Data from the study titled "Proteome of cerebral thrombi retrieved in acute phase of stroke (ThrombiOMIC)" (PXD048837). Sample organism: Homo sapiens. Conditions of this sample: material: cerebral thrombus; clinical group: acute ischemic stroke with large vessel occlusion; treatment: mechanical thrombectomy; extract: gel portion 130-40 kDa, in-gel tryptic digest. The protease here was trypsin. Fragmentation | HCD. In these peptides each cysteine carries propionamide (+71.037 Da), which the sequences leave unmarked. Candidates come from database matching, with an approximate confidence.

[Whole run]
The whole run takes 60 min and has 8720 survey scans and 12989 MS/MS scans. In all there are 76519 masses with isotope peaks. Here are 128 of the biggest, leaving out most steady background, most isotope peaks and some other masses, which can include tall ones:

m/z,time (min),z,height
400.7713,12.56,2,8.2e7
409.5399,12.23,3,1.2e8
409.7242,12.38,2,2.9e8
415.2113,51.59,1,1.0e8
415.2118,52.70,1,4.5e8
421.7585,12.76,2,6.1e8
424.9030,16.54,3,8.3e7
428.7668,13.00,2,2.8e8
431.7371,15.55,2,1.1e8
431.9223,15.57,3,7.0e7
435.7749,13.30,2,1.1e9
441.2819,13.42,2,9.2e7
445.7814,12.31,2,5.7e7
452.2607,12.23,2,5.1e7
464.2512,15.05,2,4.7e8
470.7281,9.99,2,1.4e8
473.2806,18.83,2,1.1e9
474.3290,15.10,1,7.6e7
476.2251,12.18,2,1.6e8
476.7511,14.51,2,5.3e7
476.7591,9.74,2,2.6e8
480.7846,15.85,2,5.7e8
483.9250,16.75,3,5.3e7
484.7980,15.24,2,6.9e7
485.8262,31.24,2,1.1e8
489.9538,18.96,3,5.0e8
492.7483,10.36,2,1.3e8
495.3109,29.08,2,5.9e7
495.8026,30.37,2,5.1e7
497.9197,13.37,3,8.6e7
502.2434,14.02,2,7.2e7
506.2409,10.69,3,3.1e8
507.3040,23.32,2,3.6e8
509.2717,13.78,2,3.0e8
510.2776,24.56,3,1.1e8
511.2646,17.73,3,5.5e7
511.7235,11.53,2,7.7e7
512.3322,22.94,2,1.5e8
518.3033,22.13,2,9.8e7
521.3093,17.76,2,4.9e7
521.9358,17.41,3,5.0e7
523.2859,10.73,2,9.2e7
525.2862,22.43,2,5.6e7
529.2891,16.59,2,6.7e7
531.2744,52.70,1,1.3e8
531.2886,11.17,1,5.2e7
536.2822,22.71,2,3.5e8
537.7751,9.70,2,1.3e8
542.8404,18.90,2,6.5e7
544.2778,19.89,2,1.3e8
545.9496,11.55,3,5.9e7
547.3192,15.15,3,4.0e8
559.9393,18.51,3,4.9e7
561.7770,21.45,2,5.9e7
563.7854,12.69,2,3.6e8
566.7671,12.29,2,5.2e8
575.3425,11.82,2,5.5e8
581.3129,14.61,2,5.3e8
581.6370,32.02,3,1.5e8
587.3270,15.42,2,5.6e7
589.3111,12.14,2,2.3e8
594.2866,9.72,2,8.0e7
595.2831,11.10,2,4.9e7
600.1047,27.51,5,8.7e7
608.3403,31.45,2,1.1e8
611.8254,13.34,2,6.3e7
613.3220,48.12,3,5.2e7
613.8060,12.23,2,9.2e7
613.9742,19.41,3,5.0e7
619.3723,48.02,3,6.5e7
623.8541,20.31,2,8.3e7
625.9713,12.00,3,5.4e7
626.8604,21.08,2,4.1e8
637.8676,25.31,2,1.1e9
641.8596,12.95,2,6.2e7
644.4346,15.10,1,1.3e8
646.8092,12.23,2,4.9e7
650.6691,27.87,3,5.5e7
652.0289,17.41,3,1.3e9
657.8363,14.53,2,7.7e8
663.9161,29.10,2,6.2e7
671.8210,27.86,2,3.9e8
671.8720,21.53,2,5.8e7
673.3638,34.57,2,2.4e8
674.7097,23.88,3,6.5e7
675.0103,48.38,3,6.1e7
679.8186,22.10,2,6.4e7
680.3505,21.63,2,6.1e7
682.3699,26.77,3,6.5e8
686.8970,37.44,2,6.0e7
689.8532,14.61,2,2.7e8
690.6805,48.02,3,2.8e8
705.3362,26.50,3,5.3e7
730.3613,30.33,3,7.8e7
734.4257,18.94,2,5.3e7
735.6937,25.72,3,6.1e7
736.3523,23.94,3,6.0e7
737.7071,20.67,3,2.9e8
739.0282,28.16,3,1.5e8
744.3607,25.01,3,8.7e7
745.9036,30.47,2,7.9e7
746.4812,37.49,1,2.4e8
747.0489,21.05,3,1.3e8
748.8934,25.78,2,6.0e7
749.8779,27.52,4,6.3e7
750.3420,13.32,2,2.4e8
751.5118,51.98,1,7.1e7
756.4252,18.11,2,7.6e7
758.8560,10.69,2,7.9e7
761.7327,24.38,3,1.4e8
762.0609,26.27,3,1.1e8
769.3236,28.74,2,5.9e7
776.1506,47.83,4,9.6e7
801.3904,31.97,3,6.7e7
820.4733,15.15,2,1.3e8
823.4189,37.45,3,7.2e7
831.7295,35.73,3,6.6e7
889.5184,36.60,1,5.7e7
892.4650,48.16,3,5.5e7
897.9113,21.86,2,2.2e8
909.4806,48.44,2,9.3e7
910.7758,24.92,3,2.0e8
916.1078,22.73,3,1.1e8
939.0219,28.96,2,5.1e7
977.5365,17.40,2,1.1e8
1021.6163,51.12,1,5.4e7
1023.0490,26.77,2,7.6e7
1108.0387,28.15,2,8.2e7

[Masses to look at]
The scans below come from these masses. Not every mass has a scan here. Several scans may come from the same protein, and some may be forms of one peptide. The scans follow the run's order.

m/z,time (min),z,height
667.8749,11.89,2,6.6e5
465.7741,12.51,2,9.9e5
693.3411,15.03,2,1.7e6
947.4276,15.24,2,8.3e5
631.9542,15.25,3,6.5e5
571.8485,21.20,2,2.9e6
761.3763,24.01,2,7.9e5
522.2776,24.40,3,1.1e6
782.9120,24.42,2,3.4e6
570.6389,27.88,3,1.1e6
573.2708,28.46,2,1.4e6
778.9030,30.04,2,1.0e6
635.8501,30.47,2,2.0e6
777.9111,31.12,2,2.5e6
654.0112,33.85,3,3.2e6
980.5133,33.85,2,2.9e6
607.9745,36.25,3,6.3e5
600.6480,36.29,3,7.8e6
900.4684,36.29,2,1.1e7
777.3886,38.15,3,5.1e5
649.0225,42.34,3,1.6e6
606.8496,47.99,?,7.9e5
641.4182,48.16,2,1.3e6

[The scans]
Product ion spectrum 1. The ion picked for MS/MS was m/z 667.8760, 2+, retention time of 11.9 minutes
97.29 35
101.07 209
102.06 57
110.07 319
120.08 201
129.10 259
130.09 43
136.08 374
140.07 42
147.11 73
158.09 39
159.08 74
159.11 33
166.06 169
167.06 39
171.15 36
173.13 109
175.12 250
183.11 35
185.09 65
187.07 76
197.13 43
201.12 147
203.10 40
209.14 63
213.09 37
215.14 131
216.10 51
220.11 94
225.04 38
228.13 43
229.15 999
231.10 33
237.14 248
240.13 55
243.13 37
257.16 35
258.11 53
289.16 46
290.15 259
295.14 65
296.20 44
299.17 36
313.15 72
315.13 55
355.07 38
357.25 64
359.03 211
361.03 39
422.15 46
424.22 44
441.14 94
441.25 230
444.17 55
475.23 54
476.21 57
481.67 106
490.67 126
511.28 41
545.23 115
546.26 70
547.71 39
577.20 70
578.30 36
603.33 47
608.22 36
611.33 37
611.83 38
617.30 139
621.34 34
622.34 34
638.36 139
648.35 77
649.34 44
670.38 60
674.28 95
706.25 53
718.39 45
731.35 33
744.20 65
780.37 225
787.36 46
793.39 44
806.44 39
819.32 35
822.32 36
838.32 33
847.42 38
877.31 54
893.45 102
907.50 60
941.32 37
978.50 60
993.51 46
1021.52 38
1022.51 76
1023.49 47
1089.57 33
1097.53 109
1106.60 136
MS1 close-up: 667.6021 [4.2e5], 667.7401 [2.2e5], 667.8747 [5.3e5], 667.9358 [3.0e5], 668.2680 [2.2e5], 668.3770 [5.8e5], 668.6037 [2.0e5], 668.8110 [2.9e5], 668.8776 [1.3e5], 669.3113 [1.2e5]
Best hit: unidentified
Several fragments fit a peptide of similar m/z: DAQELYAAGENR, 2+, precursor 668.81. Ions: 175.12 y1; 187.07 b2; 289.16 y2; 315.13 b3; 444.17 b4; 475.23 y4; 546.26 y5; 617.30 y6; 780.37 y7; 893.45 y8

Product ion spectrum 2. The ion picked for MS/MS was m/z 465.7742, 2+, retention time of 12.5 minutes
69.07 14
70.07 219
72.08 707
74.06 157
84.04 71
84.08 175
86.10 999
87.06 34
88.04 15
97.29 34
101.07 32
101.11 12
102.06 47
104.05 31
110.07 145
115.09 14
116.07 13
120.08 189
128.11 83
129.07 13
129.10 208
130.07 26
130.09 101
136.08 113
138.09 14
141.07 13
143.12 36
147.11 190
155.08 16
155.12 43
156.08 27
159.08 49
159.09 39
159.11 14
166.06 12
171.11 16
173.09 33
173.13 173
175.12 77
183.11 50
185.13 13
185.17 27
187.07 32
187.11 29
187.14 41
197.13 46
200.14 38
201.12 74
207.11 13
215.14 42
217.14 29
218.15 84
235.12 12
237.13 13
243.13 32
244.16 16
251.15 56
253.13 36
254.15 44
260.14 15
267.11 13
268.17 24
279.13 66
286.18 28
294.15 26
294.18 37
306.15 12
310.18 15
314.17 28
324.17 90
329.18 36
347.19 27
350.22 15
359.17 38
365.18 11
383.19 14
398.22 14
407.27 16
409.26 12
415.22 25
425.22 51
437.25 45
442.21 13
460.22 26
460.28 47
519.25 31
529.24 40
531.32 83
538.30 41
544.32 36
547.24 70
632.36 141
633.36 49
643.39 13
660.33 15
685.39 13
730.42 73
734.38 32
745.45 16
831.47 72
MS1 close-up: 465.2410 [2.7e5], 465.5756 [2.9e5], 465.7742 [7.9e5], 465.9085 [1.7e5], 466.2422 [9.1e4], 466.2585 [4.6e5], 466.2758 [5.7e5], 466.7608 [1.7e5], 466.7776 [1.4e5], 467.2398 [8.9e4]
Best hit: VTSVHLFK - probable
Peak labels: 147.11 y1; 294.18 y2; 407.27 y3; 544.32 y4; 643.39 y5; 730.42 y6; 831.47 y7; 201.12 b2; 129.10 y1-H2O; 130.09 y1-NH3; 183.11 b2-H2O; 310.18 b6-H2O++; 173.13 a2; 159.11 internal SV-CO; 187.11 internal SV; 237.13 internal VH; 251.15 internal HL; 306.15 internal SVH-H2O; 324.17 internal SVH; 350.22 internal VHL; 398.22 internal HLF; 425.22 internal TSVH; 437.25 internal SVHL; 72.08 imm. V; 74.06 imm. T; 84.08 imm. K-NH3; 86.10 imm. L/I; 101.11 imm. K; 110.07 imm. H; 120.08 imm. F

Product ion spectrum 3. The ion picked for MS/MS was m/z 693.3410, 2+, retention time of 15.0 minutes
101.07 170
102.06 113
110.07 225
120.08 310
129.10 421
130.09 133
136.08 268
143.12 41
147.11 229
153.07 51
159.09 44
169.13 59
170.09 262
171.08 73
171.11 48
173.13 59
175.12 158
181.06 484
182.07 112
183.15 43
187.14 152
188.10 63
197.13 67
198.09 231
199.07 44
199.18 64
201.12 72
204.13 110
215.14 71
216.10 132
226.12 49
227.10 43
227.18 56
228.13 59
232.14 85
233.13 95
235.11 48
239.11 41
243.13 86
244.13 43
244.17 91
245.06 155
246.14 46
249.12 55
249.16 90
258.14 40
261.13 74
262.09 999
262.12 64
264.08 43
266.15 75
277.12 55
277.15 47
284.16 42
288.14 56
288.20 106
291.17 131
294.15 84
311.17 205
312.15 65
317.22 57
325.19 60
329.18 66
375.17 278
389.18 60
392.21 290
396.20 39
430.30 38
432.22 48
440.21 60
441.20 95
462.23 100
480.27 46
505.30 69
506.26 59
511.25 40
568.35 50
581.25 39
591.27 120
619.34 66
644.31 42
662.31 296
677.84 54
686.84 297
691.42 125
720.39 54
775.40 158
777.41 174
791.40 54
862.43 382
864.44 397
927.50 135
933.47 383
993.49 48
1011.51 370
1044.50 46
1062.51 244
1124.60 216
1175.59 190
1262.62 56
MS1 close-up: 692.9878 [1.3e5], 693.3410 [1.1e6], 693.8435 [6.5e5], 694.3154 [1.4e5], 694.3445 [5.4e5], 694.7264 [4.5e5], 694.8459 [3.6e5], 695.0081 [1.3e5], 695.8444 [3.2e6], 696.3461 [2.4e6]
Best hit: NM[+15.9949]LFSGTNITSGK - confident
Peak labels: 147.11 y1; 204.13 y2; 291.17 y3; 392.21 y4; 505.30 y5; 619.34 y6; 720.39 y7; 777.41 y8; 864.44 y9; 1011.51 y10; 506.26 y10++; 1124.60 y11; 262.09 b2; 375.17 b3; 129.10 y1-H2O; 130.09 y1-NH3; 993.49 y10-H2O; 198.09 b2-CH4SO; 245.06 b2-NH3; 311.17 b3-CH4SO; 329.18 internal TNI; 120.08 imm. F

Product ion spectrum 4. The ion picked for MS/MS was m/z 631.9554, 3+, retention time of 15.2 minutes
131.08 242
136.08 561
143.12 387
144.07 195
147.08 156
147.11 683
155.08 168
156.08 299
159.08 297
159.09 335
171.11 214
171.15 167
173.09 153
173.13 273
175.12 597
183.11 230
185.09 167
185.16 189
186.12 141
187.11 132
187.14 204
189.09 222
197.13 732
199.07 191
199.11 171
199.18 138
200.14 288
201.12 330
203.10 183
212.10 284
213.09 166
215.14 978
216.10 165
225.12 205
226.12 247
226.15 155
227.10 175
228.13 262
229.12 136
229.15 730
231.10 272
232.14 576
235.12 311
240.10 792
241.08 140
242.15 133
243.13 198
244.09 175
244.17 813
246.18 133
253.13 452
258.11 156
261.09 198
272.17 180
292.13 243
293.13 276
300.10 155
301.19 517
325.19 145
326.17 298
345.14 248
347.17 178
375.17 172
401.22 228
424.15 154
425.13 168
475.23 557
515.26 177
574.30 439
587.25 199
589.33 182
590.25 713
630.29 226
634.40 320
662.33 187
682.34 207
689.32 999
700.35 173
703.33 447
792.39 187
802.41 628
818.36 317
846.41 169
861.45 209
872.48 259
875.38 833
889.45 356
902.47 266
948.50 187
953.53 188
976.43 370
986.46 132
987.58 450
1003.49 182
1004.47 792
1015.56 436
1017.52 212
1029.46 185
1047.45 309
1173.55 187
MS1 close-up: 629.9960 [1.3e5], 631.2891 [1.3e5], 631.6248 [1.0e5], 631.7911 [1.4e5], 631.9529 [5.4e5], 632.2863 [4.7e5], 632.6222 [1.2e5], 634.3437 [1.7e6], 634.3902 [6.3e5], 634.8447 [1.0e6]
Best hit: EITENLM[+15.9949]ATGDLDQDGR - confident
Peak labels: 175.12 y1; 232.14 y2; 347.17 y3; 475.23 y4; 590.25 y5; 703.33 y6; 818.36 y7; 875.38 y8; 976.43 y9; 243.13 b2; 700.35 b6; 1029.46 y10-H2O; 225.12 b2-H2O; 326.17 b3-H2O; 682.34 b6-H2O; 215.14 a2; 345.14 internal TEN; 375.17 internal NLM[+15.9949]

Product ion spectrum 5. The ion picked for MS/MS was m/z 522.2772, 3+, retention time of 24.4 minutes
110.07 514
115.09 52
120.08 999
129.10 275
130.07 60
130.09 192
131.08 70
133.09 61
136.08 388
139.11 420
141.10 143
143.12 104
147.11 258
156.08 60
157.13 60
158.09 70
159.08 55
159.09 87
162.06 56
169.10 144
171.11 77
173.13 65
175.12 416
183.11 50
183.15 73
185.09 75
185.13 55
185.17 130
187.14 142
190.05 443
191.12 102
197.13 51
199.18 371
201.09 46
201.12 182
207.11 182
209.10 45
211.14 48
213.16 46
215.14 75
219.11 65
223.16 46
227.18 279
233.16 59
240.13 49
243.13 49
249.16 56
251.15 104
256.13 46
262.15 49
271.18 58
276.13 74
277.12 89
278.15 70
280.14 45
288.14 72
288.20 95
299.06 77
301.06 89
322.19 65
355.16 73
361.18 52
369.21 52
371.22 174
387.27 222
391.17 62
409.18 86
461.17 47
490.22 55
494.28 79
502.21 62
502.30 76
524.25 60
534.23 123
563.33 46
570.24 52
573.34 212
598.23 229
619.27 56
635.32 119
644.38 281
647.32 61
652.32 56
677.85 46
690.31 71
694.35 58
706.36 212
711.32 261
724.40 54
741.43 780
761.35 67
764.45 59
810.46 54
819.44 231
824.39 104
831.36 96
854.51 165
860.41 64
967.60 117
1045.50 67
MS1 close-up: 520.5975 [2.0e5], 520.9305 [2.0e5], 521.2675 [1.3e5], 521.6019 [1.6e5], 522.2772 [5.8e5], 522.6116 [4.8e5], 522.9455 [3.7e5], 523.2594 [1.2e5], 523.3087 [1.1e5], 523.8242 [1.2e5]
Best hit: [+42.0106]-M[+15.9949]EAAHLLPAADVLR - confident
Peak labels: 175.12 y1; 288.20 y2; 387.27 y3; 502.30 y4; 573.34 y5; 644.38 y6; 741.43 y7; 371.22 y7++; 854.51 y8; 967.60 y9; 190.05 b1; 461.17 b4; 598.23 b5; 711.32 b6; 824.39 b7; 158.09 y1-NH3; 271.18 y2-NH3; 724.40 y7-NH3; 534.23 b5-CH4SO; 647.32 b6-CH4SO; 162.06 a1; 570.24 a5; 240.13 internal PAA; 280.14 internal AAH; 322.19 internal AHL; 355.16 internal PAAD; 110.07 imm. H

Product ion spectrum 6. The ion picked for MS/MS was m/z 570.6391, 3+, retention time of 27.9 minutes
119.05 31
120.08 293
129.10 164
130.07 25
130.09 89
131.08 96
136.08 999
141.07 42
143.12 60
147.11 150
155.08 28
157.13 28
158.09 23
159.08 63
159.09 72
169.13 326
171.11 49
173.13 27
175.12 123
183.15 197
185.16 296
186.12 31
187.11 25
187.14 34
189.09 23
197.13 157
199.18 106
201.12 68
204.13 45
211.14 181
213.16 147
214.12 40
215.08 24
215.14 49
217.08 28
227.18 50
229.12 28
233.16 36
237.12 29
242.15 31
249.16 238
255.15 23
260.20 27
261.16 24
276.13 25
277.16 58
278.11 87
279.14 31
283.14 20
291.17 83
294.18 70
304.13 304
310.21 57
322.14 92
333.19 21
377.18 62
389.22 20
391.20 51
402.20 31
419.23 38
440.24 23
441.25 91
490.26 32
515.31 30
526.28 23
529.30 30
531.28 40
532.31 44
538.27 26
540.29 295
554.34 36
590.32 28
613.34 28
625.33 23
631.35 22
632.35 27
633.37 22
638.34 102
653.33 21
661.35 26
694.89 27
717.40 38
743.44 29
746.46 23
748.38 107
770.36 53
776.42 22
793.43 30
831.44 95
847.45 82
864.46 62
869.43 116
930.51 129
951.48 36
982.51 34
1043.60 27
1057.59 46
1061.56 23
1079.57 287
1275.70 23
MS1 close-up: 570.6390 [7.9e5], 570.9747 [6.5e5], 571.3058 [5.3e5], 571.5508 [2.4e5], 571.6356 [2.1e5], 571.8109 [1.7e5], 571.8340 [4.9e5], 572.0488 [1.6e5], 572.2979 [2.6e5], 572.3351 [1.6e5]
Best hit: GTYIPVPIVSELQSGK with a sodium ion in place of a proton (+21.982 Da) (unlocalised) - probable
Peak labels: 147.11 y1; 204.13 y2; 291.17 y3; 419.23 y4; 532.31 y5; 770.36 y7; 869.43 y8; 982.51 y9; 1079.57 y10; 540.29 y10++; 1275.70 y12; 638.34 y12++; 694.89 y13++; 776.42 y14++; 159.08 b2; 322.14 b3; 631.35 b6; 129.10 y1-H2O; 130.09 y1-NH3; 186.12 y2-H2O; 187.11 y2-NH3; 402.20 y4-NH3; 1061.56 y10-H2O; 531.28 y10-H2O++; 141.07 b2-H2O; 304.13 b3-H2O; 613.34 b6-H2O; 131.08 a2; 294.18 internal PVP; 310.21 internal IPV; 661.35 internal PIVSE[+21.9819]L; 136.08 imm. Y

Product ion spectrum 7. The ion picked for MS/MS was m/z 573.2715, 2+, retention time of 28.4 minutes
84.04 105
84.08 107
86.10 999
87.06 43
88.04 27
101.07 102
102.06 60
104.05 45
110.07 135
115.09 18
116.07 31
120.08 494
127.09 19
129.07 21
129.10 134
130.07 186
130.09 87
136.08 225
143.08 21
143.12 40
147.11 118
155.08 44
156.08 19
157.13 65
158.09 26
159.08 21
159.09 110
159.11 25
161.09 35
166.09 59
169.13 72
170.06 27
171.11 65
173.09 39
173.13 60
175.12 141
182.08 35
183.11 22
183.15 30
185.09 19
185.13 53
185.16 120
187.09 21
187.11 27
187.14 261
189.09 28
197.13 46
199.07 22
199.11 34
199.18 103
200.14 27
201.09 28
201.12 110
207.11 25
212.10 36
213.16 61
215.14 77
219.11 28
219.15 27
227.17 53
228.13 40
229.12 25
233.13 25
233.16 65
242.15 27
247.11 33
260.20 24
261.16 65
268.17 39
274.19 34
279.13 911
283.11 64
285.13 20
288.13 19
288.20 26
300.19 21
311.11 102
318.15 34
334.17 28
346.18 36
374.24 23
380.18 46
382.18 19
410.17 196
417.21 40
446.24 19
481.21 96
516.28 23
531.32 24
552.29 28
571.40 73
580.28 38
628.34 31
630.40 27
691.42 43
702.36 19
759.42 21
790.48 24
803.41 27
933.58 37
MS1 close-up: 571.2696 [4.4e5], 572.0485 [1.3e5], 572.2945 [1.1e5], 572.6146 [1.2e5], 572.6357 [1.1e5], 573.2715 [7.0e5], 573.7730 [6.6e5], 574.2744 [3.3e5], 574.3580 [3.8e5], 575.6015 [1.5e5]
Best hit: M[+15.9949]YVAVWTPY - confident
Peak labels: 182.08 y1; 279.13 y2; 380.18 y3; 311.11 b2; 410.17 b3; 481.21 b4; 580.28 b5; 247.11 b2-CH4SO; 346.18 b3-CH4SO; 417.21 b4-CH4SO; 516.28 b5-CH4SO; 702.36 b6-CH4SO; 803.41 b7-CH4SO; 283.11 a2; 382.18 a3; 334.17 internal YVA; 104.05 imm. M; 136.08 imm. Y; 159.09 imm. W

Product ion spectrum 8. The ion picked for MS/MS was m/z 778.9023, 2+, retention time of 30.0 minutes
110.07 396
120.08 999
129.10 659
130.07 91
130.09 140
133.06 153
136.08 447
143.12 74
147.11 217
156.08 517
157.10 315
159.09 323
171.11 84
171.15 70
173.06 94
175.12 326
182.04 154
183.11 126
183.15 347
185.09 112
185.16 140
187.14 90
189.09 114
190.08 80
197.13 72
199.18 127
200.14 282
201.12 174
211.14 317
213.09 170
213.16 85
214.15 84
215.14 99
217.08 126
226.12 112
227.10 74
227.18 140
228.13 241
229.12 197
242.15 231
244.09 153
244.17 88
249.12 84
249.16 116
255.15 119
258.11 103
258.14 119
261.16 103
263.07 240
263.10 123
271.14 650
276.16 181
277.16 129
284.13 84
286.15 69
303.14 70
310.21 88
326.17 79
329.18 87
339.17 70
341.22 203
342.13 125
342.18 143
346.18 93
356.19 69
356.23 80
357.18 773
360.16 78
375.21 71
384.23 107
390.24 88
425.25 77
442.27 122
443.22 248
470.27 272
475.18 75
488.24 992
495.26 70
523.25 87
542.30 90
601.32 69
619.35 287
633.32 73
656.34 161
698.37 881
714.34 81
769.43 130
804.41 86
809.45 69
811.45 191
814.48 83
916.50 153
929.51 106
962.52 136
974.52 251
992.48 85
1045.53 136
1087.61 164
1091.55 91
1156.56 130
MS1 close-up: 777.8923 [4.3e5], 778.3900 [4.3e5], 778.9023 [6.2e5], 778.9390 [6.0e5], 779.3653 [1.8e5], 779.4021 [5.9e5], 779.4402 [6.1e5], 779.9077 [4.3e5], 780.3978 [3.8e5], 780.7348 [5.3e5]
Best hit: GVNLQEFLNVTSVH - probable
Peak labels: 156.08 y1; 255.15 y2; 342.18 y3; 443.22 y4; 542.30 y5; 656.34 y6; 769.43 y7; 916.50 y8; 1045.53 y9; 157.10 b2; 271.14 b3; 384.23 b4; 1156.56 y10-NH3; 495.26 b5-NH3; 129.10 a2; 356.23 a4; 356.19 internal NLQ; 375.21 internal FLN; 110.07 imm. H; 120.08 imm. F

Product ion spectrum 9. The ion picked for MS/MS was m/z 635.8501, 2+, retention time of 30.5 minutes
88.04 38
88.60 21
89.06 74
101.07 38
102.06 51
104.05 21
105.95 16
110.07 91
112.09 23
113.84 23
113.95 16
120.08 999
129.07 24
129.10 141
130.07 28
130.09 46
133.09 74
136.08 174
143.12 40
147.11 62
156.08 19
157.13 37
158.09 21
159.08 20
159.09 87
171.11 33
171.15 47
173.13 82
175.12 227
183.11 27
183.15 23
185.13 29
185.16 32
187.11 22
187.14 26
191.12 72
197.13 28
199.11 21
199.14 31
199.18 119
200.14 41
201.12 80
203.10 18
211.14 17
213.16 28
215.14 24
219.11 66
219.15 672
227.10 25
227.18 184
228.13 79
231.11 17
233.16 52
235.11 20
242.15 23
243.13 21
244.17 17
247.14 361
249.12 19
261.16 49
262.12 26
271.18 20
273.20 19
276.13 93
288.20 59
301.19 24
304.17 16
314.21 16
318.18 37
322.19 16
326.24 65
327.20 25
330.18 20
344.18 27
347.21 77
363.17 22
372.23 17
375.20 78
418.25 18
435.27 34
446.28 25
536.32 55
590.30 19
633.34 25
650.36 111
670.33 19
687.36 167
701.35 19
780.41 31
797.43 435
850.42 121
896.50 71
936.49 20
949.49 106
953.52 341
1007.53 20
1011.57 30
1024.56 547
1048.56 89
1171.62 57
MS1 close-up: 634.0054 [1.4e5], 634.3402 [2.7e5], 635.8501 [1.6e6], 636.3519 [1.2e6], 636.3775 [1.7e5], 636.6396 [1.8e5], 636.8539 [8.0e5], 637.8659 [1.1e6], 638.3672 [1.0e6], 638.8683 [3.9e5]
Best hit: VFAGVFNTFLR - confident
Peak labels: 175.12 y1; 288.20 y2; 435.27 y3; 536.32 y4; 650.36 y5; 797.43 y6; 896.50 y7; 953.52 y8; 1024.56 y9; 1171.62 y10; 247.14 b2; 318.18 b3; 375.20 b4; 158.09 y1-NH3; 271.18 y2-NH3; 418.25 y3-NH3; 633.34 y5-NH3; 780.41 y6-NH3; 936.49 y8-NH3; 1007.53 y9-NH3; 219.15 a2; 347.21 a4; 101.07 internal AG-CO; 129.07 internal AG; 191.12 internal FA-CO; 219.11 internal FA; 228.13 internal AGV; 231.11 internal TF-H2O; 233.16 internal FL-CO; 249.12 internal TF; 261.16 internal FL; 262.12 internal FN; 276.13 internal FAG; 304.17 internal GVF; 363.17 internal FNT; 112.09 imm. R-NH3; 120.08 imm. F

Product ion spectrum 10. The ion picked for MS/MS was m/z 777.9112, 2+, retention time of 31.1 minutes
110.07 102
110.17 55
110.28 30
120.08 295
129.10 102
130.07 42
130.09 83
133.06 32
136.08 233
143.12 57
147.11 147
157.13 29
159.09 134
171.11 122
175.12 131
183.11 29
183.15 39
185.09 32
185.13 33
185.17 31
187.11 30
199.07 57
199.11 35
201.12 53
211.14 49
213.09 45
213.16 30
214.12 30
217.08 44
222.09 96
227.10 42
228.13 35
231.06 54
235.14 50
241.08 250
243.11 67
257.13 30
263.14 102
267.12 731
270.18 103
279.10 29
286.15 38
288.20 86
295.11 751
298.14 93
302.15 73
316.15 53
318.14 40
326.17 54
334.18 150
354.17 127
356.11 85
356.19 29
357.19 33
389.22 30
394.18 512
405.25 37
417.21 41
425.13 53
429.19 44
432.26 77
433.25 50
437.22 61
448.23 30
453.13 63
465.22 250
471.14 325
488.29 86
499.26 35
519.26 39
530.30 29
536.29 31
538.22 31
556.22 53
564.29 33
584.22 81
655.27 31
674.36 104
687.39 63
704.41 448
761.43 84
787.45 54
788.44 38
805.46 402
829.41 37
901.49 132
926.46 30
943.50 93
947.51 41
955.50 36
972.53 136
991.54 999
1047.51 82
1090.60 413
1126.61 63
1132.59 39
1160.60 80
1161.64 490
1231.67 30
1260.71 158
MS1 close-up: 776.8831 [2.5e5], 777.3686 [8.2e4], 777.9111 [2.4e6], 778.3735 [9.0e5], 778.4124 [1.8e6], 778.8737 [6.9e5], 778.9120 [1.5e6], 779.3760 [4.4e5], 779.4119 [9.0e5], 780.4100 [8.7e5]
Best hit: MYVAVWTPYGVLR - confident
Peak labels: 175.12 y1; 288.20 y2; 704.41 y6; 805.46 y7; 991.54 y8; 1090.60 y9; 1161.64 y10; 1260.71 y11; 295.11 b2; 394.18 b3; 465.22 b4; 564.29 b5; 687.39 y6-NH3; 787.45 y7-H2O; 788.44 y7-NH3; 267.12 a2; 437.22 a4; 536.29 a5; 143.12 internal VA-CO; 171.11 internal VA; 185.17 internal VL-CO; 199.11 internal TP; 213.16 internal VL; 235.14 internal YV-CO; 263.14 internal YV; 270.18 internal VAV; 286.15 internal VW; 318.14 internal PYG; 334.18 internal YVA; 417.21 internal PYGV; 530.30 internal PYGVL; 136.08 imm. Y; 159.09 imm. W

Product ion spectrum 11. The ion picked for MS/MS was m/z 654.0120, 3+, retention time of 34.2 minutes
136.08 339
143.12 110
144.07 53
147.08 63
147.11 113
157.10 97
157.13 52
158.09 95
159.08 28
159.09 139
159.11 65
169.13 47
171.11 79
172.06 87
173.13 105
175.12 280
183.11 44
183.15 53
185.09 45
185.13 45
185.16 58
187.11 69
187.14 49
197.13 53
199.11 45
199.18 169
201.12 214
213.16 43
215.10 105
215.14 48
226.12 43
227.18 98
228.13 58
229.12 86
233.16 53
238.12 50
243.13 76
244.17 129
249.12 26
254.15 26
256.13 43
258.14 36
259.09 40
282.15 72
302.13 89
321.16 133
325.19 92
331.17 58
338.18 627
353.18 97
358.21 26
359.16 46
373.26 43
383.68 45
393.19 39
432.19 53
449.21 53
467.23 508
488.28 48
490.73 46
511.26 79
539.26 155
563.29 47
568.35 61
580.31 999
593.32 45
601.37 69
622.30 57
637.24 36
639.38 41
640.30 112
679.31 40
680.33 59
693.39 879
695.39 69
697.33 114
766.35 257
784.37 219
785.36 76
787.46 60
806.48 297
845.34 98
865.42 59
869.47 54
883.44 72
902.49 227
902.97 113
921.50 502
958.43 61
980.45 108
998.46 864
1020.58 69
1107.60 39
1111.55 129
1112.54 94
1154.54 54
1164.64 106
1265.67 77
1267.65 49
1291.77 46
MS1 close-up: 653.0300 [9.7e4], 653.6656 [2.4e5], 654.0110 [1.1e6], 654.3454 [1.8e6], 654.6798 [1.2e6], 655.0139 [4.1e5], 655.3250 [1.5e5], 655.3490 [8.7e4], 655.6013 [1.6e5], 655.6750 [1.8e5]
Best hit: GVPPSAWTGSVDILLEYR - confident
Peak labels: 175.12 y1; 338.18 y2; 467.23 y3; 580.31 y4; 693.39 y5; 806.48 y6; 921.50 y7; 1020.58 y8; 1107.60 y9; 1164.64 y10; 1265.67 y11; 157.10 b2; 254.15 b3; 1154.54 b12; 158.09 y1-NH3; 321.16 y2-NH3; 449.21 y3-H2O; 563.29 y4-NH3; 282.15 y4-NH3++; 159.08 internal SA; 159.11 internal SV-CO; 169.13 internal VP-CO; 185.09 internal PS; 187.11 internal SV; 197.13 internal VP; 199.18 internal IL-CO; 201.12 internal DI-CO; 215.10 internal VD; 215.14 internal LE-CO; 227.18 internal IL; 229.12 internal DI; 238.12 internal PSA-H2O; 243.13 internal LE; 256.13 internal PSA; 302.13 internal SVD; 353.18 internal PPSA; 359.16 internal GSVD; 432.19 internal WTGS; 539.26 internal PPSAW; 136.08 imm. Y; 159.09 imm. W

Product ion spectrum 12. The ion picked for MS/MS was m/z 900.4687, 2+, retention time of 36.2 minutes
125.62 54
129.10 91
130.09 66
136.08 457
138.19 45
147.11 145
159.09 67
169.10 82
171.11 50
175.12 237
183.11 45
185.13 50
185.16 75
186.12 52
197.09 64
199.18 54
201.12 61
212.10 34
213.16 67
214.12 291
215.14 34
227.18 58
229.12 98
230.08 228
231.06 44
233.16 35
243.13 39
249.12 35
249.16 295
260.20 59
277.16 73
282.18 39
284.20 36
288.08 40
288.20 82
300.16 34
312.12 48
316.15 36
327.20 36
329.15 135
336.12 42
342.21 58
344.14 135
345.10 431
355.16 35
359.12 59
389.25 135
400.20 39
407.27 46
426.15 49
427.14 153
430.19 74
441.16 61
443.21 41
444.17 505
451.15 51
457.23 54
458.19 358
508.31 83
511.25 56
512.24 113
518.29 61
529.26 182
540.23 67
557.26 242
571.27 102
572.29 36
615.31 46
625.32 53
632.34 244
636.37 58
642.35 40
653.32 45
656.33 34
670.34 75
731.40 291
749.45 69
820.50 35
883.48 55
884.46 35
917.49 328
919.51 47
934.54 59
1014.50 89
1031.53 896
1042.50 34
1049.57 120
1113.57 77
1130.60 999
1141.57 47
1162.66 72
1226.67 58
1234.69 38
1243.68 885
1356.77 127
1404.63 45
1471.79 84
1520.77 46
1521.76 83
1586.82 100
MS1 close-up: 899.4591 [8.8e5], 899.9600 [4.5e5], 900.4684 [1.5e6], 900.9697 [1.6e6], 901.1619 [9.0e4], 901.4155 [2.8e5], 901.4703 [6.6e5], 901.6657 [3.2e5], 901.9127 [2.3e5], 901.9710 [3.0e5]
Best hit: VNDDIIVNWVNETLR - confident
Peak labels: 175.12 y1; 288.20 y2; 389.25 y3; 518.29 y4; 632.34 y5; 731.40 y6; 917.49 y7; 1031.53 y8; 1130.60 y9; 1243.68 y10; 1356.77 y11; 1471.79 y12; 1586.82 y13; 214.12 b2; 329.15 b3; 444.17 b4; 557.26 b5; 670.34 b6; 615.31 y5-NH3; 1014.50 y8-NH3; 1113.57 y9-NH3; 197.09 b2-NH3; 312.12 b3-NH3; 427.14 b4-NH3; 540.23 b5-NH3; 653.32 b6-NH3; 186.12 a2; 529.26 a5; 642.35 a6; 185.16 internal IV-CO; 199.18 internal II-CO; 201.12 internal DI-CO; 213.16 internal IV; 215.14 internal TL; 227.18 internal II; 229.12 internal DI; 230.08 internal ND; 231.06 internal DD; 327.20 internal IVN; 344.14 internal DDI; 345.10 internal NDD; 400.20 internal VNW; 457.23 internal DDII; 458.19 internal NDDI; 159.09 imm. W
Likely also present: LYGDDALDNALQTFIK, 2+, precursor 898.96. Ions: 147.11 y1; 260.20 y2; 277.16 b2; 407.27 y3; 508.31 y4; 636.37 y5; 749.45 y6; 820.50 y7; 934.54 y8; 1049.57 y9

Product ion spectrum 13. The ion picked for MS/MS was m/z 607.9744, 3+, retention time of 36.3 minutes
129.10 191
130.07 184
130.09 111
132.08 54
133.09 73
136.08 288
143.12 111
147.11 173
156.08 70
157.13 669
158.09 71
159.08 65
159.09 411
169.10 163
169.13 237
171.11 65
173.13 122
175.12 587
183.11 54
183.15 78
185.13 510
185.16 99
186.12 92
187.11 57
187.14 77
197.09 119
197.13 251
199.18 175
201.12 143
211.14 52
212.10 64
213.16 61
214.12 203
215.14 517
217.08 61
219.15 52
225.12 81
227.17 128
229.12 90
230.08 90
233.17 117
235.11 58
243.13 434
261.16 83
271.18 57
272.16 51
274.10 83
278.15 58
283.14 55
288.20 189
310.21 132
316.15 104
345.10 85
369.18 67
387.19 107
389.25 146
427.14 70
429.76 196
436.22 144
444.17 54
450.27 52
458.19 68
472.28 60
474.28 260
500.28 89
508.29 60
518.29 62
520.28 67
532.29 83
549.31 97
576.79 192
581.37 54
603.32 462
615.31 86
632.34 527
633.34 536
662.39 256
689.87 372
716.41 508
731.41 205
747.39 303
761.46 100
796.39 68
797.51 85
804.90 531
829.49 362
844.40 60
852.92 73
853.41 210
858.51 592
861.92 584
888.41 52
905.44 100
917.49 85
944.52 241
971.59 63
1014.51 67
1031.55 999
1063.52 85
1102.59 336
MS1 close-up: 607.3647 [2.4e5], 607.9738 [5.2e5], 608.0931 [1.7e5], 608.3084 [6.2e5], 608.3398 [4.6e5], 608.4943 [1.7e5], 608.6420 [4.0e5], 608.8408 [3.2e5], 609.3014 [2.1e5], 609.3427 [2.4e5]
Best hit: not identified

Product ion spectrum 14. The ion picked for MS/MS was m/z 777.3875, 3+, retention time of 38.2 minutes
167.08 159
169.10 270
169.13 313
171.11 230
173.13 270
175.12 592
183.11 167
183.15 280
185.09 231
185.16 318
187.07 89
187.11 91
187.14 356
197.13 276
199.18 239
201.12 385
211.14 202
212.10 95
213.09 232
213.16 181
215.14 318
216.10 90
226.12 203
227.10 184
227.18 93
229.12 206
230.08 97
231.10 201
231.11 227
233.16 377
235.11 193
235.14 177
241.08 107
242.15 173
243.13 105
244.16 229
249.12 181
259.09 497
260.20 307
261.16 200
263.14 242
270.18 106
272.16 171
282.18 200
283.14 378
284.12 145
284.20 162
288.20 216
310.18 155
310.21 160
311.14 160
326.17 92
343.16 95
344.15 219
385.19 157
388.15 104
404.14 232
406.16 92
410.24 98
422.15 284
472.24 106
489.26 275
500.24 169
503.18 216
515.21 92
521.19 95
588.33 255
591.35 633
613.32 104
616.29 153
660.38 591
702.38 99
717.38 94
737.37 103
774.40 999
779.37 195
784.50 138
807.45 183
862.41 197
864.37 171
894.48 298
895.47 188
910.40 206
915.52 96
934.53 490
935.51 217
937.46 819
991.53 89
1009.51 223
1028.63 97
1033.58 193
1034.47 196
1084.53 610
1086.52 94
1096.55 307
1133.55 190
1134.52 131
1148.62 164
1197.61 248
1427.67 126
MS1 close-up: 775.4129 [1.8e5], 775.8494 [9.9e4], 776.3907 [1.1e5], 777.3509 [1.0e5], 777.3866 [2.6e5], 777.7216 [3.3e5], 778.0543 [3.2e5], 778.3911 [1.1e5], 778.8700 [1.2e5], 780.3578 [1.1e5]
Best hit: EEYVLN[+0.9840]DIGVIFYGEVNDIK - probable
Peak labels: 260.20 y2; 489.26 y4; 588.33 y5; 717.38 y6; 774.40 y7; 937.46 y8; 1084.53 y9; 1197.61 y10; 259.09 b2; 422.15 b3; 864.37 b7; 1034.47 b9; 1133.55 b10; 472.24 y4-NH3; 241.08 b2-H2O; 404.14 b3-H2O; 616.29 b5-H2O; 231.10 a2; 343.16 internal EVN; 344.15 internal LN[+0.9840]D

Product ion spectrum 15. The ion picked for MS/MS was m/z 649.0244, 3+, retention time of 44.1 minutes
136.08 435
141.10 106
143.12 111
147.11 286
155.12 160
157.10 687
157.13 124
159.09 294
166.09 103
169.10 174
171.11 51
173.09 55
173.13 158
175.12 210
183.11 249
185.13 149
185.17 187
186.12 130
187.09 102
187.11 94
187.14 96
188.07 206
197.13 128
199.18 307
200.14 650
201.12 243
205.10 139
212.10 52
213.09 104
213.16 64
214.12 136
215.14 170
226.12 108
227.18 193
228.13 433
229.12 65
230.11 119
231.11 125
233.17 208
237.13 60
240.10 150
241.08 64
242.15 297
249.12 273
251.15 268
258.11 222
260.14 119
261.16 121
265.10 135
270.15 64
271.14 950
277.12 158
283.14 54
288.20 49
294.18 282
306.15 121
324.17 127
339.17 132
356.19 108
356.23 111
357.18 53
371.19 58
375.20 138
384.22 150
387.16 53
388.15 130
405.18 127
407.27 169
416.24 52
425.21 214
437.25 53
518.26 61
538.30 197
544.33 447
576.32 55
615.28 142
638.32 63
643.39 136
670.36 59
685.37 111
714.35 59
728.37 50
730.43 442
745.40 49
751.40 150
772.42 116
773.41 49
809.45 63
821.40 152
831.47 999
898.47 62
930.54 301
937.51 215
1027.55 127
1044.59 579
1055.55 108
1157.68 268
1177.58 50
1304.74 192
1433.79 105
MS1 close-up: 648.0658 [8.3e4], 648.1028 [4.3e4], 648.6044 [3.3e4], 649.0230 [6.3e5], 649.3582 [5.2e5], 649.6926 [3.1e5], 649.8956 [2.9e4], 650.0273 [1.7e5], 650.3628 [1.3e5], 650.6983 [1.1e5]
Relative to scan 8, this peptide measures about 388.26 Da heavier. Recurring here: scan 8's b2, b3 and b4. Moved by the same mass: that scan's y1 to 544.33 (y4 here), y3 to 730.43 (y6 here), y4 to 831.47 (y7 here), y5 to 930.54 (y8 here), y6 to 1044.59 (y9 here).
Best hit: GVNLQEFLNVTSVHLFK - confident
Peak labels: 147.11 y1; 294.18 y2; 407.27 y3; 544.33 y4; 643.39 y5; 730.43 y6; 831.47 y7; 416.24 y7++; 930.54 y8; 1044.59 y9; 1157.68 y10; 1304.74 y11; 1433.79 y12; 157.10 b2; 271.14 b3; 384.22 b4; 1027.55 y9-NH3; 772.42 y13-H2O++; 356.23 a4; 324.17 internal SVH; 356.19 internal NLQ; 371.19 internal LQE; 375.20 internal FLN; 387.16 internal QEF-H2O; 405.18 internal QEF; 425.21 internal TSVH; 437.25 internal SVHL; 518.26 internal LQEF

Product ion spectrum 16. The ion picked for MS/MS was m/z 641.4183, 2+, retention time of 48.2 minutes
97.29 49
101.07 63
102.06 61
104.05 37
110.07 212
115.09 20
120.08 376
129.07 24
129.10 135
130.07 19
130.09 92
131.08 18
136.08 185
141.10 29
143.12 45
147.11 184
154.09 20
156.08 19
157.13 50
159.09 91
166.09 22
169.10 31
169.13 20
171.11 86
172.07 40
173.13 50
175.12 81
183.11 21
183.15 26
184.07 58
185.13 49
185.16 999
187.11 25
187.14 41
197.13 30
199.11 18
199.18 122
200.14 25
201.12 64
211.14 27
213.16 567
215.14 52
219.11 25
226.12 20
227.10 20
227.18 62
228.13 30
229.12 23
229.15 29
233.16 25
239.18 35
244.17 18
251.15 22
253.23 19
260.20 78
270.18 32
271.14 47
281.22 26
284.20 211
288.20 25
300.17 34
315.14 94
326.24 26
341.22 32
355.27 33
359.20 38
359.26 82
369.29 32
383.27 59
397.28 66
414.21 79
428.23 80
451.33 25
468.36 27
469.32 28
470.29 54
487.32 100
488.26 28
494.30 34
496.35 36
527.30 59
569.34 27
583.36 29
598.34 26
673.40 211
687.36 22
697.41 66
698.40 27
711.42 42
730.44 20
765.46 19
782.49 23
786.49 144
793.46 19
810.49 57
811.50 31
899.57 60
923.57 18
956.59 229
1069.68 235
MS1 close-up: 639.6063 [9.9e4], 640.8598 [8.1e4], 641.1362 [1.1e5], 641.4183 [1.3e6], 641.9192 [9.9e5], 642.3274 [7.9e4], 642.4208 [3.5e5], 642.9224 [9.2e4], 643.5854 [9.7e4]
Best hit: LVLGLLWQVIK - confident
Peak labels: 147.11 y1; 260.20 y2; 359.26 y3; 487.32 y4; 673.40 y5; 786.49 y6; 899.57 y7; 956.59 y8; 1069.68 y9; 213.16 b2; 326.24 b3; 383.27 b4; 496.35 b5; 923.57 b8; 129.10 y1-H2O; 130.09 y1-NH3; 469.32 y4-H2O; 470.29 y4-NH3; 185.16 a2; 355.27 a4; 468.36 a5; 143.12 internal LG-CO; 171.11 internal LG; 199.18 internal LL-CO; 200.14 internal QV-CO; 227.18 internal LL; 228.13 internal QV; 270.18 internal VLG; 284.20 internal LGL; 300.17 internal LW; 315.14 internal WQ; 341.22 internal QVI; 397.28 internal LGLL; 414.21 internal WQV; 428.23 internal LWQ; 527.30 internal LWQV; 101.07 imm. Q; 159.09 imm. W

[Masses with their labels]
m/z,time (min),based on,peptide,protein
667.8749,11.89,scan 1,no label,-
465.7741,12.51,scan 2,VTSVHLFK,F13A1
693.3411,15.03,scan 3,NM[+15.9949]LFSGTNITSGK,ATP2A3
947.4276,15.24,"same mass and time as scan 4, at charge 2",EITENLM[+15.9949]ATGDLDQDGR,LCP1
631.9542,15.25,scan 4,EITENLM[+15.9949]ATGDLDQDGR,LCP1
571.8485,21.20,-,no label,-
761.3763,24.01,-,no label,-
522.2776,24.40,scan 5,[+42.0106]-M[+15.9949]EAAHLLPAADVLR,ATP2A3
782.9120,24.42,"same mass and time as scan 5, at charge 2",[+42.0106]-M[+15.9949]EAAHLLPAADVLR,ATP2A3
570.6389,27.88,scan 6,GTYIPVPIVSELQSGK with a sodium ion in place of a proton (+21.982 Da); the site is not settled,F13A1
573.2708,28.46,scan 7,M[+15.9949]YVAVWTPY,F13A1
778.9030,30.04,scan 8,GVNLQEFLNVTSVH,F13A1
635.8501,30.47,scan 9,VFAGVFNTFLR,F13A1
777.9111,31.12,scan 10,MYVAVWTPYGVLR,F13A1
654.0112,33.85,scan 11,GVPPSAWTGSVDILLEYR,F13A1
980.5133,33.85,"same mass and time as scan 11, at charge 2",GVPPSAWTGSVDILLEYR,F13A1
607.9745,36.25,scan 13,no label,-
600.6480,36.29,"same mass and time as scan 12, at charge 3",VNDDIIVNWVNETLR,LCP1
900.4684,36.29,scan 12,VNDDIIVNWVNETLR,LCP1
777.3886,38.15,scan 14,EEYVLN[+0.9840]DIGVIFYGEVNDIK,F13A1
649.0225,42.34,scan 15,GVNLQEFLNVTSVHLFK,F13A1
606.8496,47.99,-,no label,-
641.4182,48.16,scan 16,LVLGLLWQVIK,LCP1

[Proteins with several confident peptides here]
- Scans 2, 6, 7, 8, 9, 10, 11, 14 and 15: 9 peptides of Coagulation factor XIII A chain (F13A1, P00488). These scans cover residues 39-55, 115-130, 160-172, 203-222, 287-304 and 317-327 of its 732 residues.
- Scans 3 and 5: 2 peptides of Sarcoplasmic/endoplasmic reticulum calcium ATPase 3 (ATP2A3, Q93084). These scans cover residues 1-14 and 206-218 of its 999 residues.
- Scans 4, 12 and 16: 3 peptides of Plastin-2 (LCP1, P13796). These scans cover residues 52-68, 223-233 and 516-530 of its 627 residues.